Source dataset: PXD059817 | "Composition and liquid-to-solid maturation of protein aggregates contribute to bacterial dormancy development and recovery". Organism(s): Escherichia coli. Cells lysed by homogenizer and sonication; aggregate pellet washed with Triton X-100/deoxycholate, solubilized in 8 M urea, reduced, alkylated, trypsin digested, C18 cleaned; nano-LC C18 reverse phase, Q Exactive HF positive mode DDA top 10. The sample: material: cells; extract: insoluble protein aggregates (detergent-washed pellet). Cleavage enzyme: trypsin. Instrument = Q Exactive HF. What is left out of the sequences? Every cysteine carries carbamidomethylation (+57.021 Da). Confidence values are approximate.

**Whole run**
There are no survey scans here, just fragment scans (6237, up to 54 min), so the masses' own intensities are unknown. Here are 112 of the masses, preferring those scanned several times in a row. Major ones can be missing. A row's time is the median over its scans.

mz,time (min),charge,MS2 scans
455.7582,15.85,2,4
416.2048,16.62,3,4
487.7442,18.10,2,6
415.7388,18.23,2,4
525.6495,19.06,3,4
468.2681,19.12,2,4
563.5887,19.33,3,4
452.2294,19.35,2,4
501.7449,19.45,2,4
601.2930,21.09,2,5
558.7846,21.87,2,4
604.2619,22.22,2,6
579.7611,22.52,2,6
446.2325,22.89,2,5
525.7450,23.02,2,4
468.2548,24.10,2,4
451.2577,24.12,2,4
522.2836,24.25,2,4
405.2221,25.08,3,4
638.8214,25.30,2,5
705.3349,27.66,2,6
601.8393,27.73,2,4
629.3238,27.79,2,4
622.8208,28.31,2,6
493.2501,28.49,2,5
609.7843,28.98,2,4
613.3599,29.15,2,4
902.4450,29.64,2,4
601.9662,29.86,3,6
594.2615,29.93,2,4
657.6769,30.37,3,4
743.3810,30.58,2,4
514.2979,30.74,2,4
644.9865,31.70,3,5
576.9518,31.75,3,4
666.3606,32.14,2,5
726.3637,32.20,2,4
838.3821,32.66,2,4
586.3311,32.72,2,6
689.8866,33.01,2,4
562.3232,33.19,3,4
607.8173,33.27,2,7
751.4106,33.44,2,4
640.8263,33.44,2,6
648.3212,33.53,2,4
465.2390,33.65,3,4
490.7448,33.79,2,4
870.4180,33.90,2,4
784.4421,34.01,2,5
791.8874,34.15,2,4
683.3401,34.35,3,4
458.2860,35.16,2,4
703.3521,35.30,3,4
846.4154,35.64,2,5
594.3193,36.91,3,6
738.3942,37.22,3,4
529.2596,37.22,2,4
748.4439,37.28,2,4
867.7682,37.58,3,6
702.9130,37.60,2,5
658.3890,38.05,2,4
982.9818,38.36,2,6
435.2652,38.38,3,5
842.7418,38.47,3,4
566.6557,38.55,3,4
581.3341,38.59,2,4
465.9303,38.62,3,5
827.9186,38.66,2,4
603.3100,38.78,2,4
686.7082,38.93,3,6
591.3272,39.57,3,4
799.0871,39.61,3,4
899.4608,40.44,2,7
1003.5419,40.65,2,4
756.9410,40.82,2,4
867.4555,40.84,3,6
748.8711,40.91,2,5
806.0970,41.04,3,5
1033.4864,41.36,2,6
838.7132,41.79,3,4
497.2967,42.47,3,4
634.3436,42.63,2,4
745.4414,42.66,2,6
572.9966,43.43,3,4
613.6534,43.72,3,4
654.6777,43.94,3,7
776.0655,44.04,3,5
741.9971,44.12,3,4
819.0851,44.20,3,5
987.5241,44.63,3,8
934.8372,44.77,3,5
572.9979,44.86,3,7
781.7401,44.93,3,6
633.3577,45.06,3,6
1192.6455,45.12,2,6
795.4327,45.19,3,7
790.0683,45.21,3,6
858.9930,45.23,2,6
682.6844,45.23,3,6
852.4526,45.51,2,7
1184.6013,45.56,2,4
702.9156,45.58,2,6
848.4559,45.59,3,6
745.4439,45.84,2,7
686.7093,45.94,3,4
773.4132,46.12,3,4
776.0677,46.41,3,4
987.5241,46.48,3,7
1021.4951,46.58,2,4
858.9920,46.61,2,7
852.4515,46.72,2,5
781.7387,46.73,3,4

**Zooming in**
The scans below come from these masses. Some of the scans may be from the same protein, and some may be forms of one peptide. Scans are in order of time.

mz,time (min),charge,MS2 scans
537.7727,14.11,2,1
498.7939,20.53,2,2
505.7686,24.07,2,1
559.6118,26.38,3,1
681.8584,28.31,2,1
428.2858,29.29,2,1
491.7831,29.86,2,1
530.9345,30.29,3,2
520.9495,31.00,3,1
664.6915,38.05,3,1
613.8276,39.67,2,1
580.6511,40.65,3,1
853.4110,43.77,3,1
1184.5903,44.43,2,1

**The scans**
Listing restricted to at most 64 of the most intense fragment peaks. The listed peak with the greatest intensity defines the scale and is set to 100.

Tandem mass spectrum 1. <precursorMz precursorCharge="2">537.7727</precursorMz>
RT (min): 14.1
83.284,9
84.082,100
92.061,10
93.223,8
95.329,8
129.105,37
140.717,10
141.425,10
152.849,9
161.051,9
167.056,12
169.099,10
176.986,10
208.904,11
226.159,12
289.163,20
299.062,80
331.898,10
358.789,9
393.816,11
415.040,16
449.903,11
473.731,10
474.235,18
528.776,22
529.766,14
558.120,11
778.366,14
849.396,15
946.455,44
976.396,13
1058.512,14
Putative peptide: KPATAGMENR (90%)
What each peak is:
- 84.082: immonium K-NH3
- 226.159: b2
- 289.163: y2
- 473.731: y9 2+
- 528.776: p-H2O 2+
- 778.366: y7
- 849.396: y8
- 946.455: y9

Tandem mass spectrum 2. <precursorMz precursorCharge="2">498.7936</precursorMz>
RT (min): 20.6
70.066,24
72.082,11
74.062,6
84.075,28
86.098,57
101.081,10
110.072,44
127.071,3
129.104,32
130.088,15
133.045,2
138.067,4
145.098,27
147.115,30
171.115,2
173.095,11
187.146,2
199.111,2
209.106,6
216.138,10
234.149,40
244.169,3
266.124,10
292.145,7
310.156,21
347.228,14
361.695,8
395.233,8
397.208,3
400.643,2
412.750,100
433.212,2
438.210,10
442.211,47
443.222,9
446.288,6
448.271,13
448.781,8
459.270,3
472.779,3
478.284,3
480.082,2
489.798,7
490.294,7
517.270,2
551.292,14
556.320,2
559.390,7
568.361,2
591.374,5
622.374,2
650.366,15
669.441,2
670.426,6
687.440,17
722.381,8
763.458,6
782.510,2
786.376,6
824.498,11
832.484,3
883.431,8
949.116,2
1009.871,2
Putative peptide: TAHQLVLSK (99%)
What each peak is:
- 72.082: immonium V
- 74.062: immonium T
- 86.098: immonium L/I
- 110.072: immonium H
- 129.104: y1-H2O
- 130.088: y1-NH3
- 145.098: a2
- 147.115: y1
- 173.095: b2
- 209.106: int(AH)
- 216.138: y2-H2O
- 234.149: y2
- 266.124: int(HQ)
- 292.145: b3-H2O
- 310.156: b3
- 347.228: y3
- 412.750: y7 2+
- 438.210: b4
- 448.271: y8 2+
- 489.798: p-H2O 2+
- 490.294: p-H2O 2+ iso1
- 551.292: b5
- 559.390: y5
- 622.374: a6
- 650.366: b6
- 669.441: y6-H2O
- 670.426: y6-NH3
- 687.440: y6
- 763.458: b7
- 824.498: y7

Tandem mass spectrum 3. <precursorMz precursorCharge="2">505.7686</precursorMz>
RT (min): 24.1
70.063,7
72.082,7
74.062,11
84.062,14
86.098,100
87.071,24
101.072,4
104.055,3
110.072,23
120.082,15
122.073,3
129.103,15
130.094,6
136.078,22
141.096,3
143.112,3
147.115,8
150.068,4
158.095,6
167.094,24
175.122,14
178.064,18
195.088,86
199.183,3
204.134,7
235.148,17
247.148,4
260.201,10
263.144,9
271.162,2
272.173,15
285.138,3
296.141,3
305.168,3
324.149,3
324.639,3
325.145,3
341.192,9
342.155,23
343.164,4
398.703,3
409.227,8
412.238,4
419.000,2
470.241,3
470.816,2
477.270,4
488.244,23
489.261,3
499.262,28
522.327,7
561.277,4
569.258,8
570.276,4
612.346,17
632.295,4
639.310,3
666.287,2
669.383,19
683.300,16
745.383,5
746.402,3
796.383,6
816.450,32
Putative peptide: GHFFLHPR (98%)
What each peak is:
- 70.063: immonium P
- 86.098: immonium L/I
- 110.072: immonium H
- 120.082: immonium F
- 158.095: y1-NH3
- 167.094: a2
- 175.122: y1
- 195.088: b2
- 272.173: y2
- 324.149: b3-H2O
- 342.155: b3
- 409.227: y3
- 669.383: y5
- 816.450: y6

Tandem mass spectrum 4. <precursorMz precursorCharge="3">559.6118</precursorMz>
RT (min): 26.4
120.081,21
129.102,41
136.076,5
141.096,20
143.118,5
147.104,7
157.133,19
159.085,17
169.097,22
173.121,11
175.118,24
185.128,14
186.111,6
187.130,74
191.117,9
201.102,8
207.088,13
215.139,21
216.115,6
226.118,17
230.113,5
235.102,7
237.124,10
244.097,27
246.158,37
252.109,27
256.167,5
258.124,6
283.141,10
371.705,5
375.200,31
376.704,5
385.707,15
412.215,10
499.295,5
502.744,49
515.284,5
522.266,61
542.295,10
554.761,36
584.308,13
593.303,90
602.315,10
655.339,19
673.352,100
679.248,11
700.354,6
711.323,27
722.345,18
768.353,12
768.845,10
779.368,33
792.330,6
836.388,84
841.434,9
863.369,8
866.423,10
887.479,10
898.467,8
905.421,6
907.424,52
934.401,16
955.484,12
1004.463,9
Putative peptide: GTDKTVAPAGGEAFEAR (99%)
What each peak is:
- 120.081: immonium F
- 169.097: int(AP)
- 175.118: y1
- 226.118: int(PAG)
- 246.158: y2
- 283.141: int(PAGG)
- 375.200: y3
- 376.704: b8-H2O 2+
- 385.707: b8 2+
- 412.215: b9-H2O 2+
- 502.744: y10 2+
- 522.266: y4
- 584.308: b6-H2O
- 593.303: y5
- 602.315: b6
- 655.339: b7-H2O
- 673.352: b7
- 722.345: y6
- 779.368: y7
- 836.388: y8
- 841.434: b9
- 898.467: b10
- 907.424: y9
- 955.484: b11

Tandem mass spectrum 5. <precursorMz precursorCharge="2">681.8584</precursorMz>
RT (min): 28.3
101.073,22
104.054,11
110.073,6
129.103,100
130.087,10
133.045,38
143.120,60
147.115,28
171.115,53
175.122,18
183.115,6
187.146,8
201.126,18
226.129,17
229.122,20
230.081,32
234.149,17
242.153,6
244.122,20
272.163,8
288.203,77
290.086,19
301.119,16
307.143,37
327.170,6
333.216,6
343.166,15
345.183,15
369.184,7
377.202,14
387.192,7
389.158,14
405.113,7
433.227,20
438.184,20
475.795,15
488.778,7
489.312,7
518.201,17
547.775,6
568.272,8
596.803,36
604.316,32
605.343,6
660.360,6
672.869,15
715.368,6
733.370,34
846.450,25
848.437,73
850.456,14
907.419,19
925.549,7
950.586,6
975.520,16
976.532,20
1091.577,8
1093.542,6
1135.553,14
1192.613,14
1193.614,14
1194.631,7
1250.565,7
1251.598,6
Putative peptide: AVTDKPSLLMCK (99%)
What each peak is:
- 104.054: immonium M
- 129.103: y1-H2O
- 130.087: y1-NH3
- 133.045: immonium C(cam)
- 143.120: a2
- 147.115: y1
- 171.115: b2
- 272.163: b3
- 307.143: y2
- 327.170: int(TDK-H2O)
- 345.183: int(TDK)
- 369.184: b4-H2O
- 387.192: b4
- 438.184: y3
- 488.778: y8 2+
- 596.803: y10 2+
- 672.869: p-H2O 2+
- 733.370: y6-H2O
- 848.437: y7
- 925.549: b9
- 976.532: y8
- 1091.577: y9
- 1192.613: y10
- 1193.614: y10 iso1

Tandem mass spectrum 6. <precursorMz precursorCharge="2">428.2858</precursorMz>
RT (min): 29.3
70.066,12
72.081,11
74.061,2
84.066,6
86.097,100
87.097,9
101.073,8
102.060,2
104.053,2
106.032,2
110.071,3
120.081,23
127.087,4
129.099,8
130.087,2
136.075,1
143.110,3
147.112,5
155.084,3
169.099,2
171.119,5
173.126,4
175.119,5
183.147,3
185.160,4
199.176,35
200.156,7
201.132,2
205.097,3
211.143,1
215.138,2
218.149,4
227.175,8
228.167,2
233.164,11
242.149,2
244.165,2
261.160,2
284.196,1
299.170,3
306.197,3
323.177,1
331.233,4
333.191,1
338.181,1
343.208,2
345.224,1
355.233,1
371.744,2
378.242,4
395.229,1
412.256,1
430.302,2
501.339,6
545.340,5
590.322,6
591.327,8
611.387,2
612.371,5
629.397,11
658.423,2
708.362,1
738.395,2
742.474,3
Putative peptide: LLQAVLAK (99%)
What each peak is:
- 72.081: immonium V
- 86.097: immonium L/I
- 130.087: y1-NH3
- 147.112: y1
- 218.149: y2
- 227.175: b2
- 242.149: int(LQ)
- 284.196: int(AVL)
- 299.170: int(QAV)
- 331.233: y3
- 355.233: b3
- 371.744: y7 2+
- 412.256: int(LQAV)
- 430.302: y4
- 501.339: y5
- 612.371: y6-NH3
- 629.397: y6
- 742.474: y7

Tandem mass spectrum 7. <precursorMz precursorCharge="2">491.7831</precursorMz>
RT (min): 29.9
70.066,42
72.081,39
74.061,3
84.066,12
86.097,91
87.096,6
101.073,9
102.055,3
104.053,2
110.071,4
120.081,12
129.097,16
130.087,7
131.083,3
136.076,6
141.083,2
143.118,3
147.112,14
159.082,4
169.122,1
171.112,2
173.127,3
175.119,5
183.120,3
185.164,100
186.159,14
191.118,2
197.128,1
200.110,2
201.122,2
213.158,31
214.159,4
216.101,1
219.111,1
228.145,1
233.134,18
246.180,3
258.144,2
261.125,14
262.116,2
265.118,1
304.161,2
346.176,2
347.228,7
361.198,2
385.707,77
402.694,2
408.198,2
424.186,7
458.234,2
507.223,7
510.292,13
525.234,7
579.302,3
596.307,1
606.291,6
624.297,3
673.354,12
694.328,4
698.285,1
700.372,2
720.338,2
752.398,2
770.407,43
Putative peptide: LVPYYTVK (99%)
What each peak is:
- 70.066: immonium P
- 72.081: immonium V
- 74.061: immonium T
- 86.097: immonium L/I
- 130.087: y1-NH3
- 136.076: immonium Y
- 147.112: y1
- 173.127: int(TV-CO)
- 185.164: a2
- 197.128: int(VP)
- 201.122: int(TV)
- 213.158: b2
- 246.180: y2
- 261.125: int(PY)
- 265.118: int(YT)
- 347.228: y3
- 385.707: y6 2+
- 424.186: int(PYY)
- 510.292: y4
- 525.234: int(PYYT)
- 624.297: int(PYYTV)
- 673.354: y5
- 752.398: y6-H2O
- 770.407: y6

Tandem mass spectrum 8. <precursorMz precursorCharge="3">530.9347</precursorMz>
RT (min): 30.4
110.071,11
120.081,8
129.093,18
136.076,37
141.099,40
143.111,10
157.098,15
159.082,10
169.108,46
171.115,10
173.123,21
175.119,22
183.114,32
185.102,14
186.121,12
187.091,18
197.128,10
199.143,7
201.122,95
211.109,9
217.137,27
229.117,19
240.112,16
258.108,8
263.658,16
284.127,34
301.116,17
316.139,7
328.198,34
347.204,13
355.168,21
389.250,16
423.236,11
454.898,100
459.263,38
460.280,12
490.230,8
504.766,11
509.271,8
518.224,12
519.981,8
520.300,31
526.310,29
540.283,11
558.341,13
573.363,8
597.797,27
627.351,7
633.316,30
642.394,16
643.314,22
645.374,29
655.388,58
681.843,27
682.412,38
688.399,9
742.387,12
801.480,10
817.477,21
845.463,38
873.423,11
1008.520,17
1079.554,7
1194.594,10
Putative peptide: EVPADAYYGVHTLR (99%)
What each peak is:
- 110.071: immonium H
- 136.076: immonium Y
- 175.119: y1
- 186.121: y3-H2O 2+
- 201.122: a2
- 211.109: b2-H2O
- 229.117: b2
- 258.108: int(ADA)
- 263.658: y4 2+
- 389.250: y3
- 423.236: y7 2+
- 454.898: y12 3+
- 504.766: y8 2+
- 518.224: int(PADAY)
- 526.310: y4
- 540.283: y9 2+
- 597.797: y10 2+
- 633.316: y11 2+
- 681.843: y12 2+
- 845.463: y7
- 1008.520: y8
- 1079.554: y9
- 1194.594: y10

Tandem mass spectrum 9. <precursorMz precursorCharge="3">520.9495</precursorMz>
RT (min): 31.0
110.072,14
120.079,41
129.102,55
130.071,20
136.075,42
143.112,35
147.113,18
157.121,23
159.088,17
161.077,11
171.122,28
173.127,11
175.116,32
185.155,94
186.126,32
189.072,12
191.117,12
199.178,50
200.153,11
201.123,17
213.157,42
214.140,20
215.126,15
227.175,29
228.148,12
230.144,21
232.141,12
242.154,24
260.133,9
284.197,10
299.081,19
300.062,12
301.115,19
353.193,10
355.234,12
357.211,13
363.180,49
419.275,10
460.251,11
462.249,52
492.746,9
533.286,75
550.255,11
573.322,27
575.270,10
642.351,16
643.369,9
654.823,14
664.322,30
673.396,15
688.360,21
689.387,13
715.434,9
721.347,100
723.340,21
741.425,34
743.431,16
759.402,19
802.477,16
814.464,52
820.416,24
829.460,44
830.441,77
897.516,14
Putative peptide: SKQQIGVVGMAVMGR (99%)
What each peak is:
- 175.116: y1
- 232.141: y2
- 363.180: y3
- 460.251: y9 2+
- 462.249: y4
- 533.286: y5
- 642.351: b6
- 664.322: y6
- 721.347: y7
- 741.425: b7
- 820.416: y8
- 897.516: b9

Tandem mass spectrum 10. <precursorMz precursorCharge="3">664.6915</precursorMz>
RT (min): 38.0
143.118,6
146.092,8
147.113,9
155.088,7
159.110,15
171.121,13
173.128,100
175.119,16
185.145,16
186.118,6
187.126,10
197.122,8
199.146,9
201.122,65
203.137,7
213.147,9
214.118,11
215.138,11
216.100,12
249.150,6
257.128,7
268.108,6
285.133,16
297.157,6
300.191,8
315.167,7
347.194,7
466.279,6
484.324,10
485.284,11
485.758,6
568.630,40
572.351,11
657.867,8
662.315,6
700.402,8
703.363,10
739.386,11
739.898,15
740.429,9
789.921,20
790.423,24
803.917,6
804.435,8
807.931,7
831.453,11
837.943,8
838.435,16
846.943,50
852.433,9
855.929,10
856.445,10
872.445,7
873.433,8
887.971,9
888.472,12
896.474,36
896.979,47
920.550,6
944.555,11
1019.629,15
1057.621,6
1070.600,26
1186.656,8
Putative peptide: SLVNTYQEILKNELAEK (99%)
What each peak is:
- 147.113: y1
- 173.128: a2
- 201.122: b2
- 214.118: int(VN)
- 297.157: int(VNT-H2O)
- 300.191: b3
- 315.167: int(VNT)
- 347.194: y3
- 657.867: y11 2+
- 703.363: y6
- 789.921: y13 2+
- 790.423: y13 2+ iso1
- 831.453: y7
- 837.943: y14-H2O 2+
- 838.435: y14-NH3 2+
- 846.943: y14 2+
- 887.971: y15-NH3 2+
- 888.472: y15-NH3 2+ iso1
- 896.474: y15 2+
- 896.979: y15 2+ iso1
- 1057.621: y9
- 1186.656: y10

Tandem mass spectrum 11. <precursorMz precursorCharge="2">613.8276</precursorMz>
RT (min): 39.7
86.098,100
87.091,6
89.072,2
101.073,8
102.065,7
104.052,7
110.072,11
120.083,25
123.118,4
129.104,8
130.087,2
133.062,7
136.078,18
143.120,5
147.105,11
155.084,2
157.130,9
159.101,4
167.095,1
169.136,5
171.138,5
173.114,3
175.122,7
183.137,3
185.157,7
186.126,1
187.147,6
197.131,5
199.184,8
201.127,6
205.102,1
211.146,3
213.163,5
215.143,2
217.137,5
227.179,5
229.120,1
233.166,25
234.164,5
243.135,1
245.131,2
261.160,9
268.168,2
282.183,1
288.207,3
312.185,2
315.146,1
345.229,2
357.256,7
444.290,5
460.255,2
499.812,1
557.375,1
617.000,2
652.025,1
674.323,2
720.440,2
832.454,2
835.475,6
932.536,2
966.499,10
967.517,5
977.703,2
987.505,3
Putative peptide: LFMDYLSPLK (99%)
What each peak is:
- 86.098: immonium L/I
- 104.052: immonium M
- 120.083: immonium F
- 129.104: y1-H2O
- 130.087: y1-NH3
- 136.078: immonium Y
- 201.127: int(LS)
- 211.146: int(PL)
- 233.166: a2
- 261.160: b2
- 357.256: y3
- 444.290: y4
- 557.375: y5
- 720.440: y6
- 835.475: y7
- 966.499: y8

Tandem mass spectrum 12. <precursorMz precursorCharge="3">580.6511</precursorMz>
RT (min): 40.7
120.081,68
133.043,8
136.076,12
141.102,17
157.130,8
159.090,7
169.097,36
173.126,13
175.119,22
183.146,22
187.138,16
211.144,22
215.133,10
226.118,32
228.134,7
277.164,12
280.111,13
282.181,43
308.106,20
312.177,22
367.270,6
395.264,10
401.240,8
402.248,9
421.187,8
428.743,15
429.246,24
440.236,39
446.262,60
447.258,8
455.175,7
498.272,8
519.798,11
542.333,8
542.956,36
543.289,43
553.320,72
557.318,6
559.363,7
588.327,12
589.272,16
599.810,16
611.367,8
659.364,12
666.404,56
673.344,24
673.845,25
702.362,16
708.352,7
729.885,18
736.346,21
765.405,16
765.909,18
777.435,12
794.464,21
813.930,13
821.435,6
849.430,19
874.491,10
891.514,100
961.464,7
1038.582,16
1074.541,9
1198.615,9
Putative peptide: LPALFCFPQILQHR (99%)
What each peak is:
- 120.081: immonium F
- 133.043: immonium C(cam)
- 141.102: int(PA-CO)
- 169.097: int(PA)
- 175.119: y1
- 183.146: a2
- 211.144: b2
- 226.118: int(PQ)
- 277.164: y4 2+
- 280.111: int(FC-CO)
- 282.181: b3
- 308.106: int(FC)
- 312.177: y2
- 367.270: a4
- 395.264: b4
- 421.187: int(LFC)
- 429.246: int(PALF)
- 440.236: y3
- 446.262: y7 2+
- 455.175: int(FCF)
- 519.798: y8 2+
- 542.333: b5
- 542.956: y13 3+
- 543.289: y13 3+ iso1
- 553.320: y4
- 599.810: y9 2+
- 666.404: y5
- 673.344: y10 2+
- 673.845: y10 2+ iso1
- 702.362: b6
- 729.885: y11 2+
- 736.346: int(PALFCF)
- 765.405: y12 2+
- 765.909: y12 2+ iso1
- 777.435: y6-NH3
- 794.464: y6
- 813.930: y13 2+
- 821.435: a7
- 849.430: b7
- 874.491: y7-NH3
- 891.514: y7
- 1038.582: y8
- 1074.541: b9
- 1198.615: y9

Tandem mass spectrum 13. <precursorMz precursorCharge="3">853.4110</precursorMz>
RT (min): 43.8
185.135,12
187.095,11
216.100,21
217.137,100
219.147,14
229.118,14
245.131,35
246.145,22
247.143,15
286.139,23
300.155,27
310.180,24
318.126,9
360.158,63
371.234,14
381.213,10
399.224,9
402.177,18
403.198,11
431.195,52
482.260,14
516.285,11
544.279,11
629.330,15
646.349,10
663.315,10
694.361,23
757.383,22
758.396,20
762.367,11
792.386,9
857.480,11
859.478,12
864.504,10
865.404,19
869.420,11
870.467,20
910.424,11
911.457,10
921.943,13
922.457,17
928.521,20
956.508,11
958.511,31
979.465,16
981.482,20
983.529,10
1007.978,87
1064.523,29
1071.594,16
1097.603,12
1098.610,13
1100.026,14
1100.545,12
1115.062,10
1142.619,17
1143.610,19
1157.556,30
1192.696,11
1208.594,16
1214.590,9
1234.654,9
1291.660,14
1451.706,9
Putative peptide: MLDAIGDLFMCGHNIIGAFTAYK (99%)
What each peak is:
- 217.137: a2
- 229.118: int(LD)
- 245.131: b2
- 286.139: int(IGD)
- 300.155: int(LDA)
- 310.180: y2
- 360.158: b3
- 381.213: y3
- 399.224: int(IGDL)
- 403.198: a4
- 431.195: b4
- 482.260: y4
- 516.285: a5
- 544.279: b5
- 629.330: y5
- 646.349: y12 2+
- 757.383: y7
- 865.404: y15 2+
- 870.467: y8
- 921.943: y16 2+
- 979.465: y17 2+
- 1007.978: y18 2+
- 1064.523: y19 2+
- 1097.603: y10
- 1098.610: y10 iso1
- 1100.026: y20 2+
- 1157.556: y21 2+
- 1234.654: y11
- 1291.660: y12
- 1451.706: y13

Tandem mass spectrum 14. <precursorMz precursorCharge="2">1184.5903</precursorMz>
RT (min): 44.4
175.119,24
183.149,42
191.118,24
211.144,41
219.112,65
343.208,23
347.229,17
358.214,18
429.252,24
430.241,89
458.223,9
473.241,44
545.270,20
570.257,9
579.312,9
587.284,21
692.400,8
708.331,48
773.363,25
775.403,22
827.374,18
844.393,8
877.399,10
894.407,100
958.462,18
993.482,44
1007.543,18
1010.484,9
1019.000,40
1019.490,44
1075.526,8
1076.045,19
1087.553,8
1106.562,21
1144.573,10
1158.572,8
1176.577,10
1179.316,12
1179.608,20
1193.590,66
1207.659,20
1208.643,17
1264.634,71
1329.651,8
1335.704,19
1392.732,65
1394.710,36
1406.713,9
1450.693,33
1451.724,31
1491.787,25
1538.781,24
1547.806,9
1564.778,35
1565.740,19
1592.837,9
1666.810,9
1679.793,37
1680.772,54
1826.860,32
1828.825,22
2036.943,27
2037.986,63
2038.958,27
Putative peptide: AFLPLFDNWASLVWYDSPAR (99%)
What each peak is:
- 175.119: y1
- 183.149: int(LP-CO)
- 191.118: a2
- 211.144: int(LP)
- 219.112: b2
- 343.208: y3
- 358.214: int(FLP)
- 429.252: b4
- 430.241: y4
- 473.241: int(PLFD)
- 545.270: y5
- 587.284: int(PLFDN)
- 708.331: y6
- 773.363: int(PLFDNW)
- 877.399: y7-NH3
- 894.407: y7
- 993.482: y8
- 1010.484: y17-NH3 2+
- 1019.000: y17 2+
- 1075.526: y18 2+
- 1106.562: y9
- 1158.572: b10-NH3
- 1176.577: y10-NH3
- 1193.590: y10
- 1264.634: y11
- 1450.693: y12
- 1564.778: y13
- 1679.793: y14
- 1826.860: y15
Probably mixed in: LAEGEEFTVGQSISVELFADVK, charge 2, m/z 1184.60; its peaks: y5 579.312, y6 692.400, y9 1007.543, y11 1207.659, y13 1392.732

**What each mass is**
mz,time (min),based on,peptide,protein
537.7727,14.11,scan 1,KPATAGMENR,pepD
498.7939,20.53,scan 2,TAHQLVLSK,pykF
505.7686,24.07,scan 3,GHFFLHPR,gadC
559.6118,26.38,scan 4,GTDKTVAPAGGEAFEAR,cysS
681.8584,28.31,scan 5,AVTDKPSLLMCK,tktA
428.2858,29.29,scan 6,LLQAVLAK,lpxC
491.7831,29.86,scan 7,LVPYYTVK,gnd
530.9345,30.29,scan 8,EVPADAYYGVHTLR,aspA
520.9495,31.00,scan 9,SKQQIGVVGMAVMGR,gnd
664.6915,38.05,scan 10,SLVNTYQEILKNELAEK,pepD
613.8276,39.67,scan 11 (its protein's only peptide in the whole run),LFMDYLSPLK,def (rests on one peptide)
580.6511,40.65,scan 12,LPALFCFPQILQHR,speA
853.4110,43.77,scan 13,MLDAIGDLFMCGHNIIGAFTAYK,lpxC
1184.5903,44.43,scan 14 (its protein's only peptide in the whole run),AFLPLFDNWASLVWYDSPAR,ubiF (rests on one peptide)

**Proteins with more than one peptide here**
- Scans 1 and 10: 2 peptides of Cytosol non-specific dipeptidase (pepD, P15288). These scans cover residues 59-68 and 278-294 of its 485 residues.
- Scans 6 and 13: 2 peptides of UDP-3-O-acyl-N-acetylglucosamine deacetylase (lpxC, P0A727). These scans cover residues 240-262 and 271-278 of its 305 residues.
- Scans 7 and 9: 2 peptides of 6-phosphogluconate dehydrogenase, decarboxylating (gnd, P00350). These scans cover residues 2-16 and 51-58 of its 468 residues.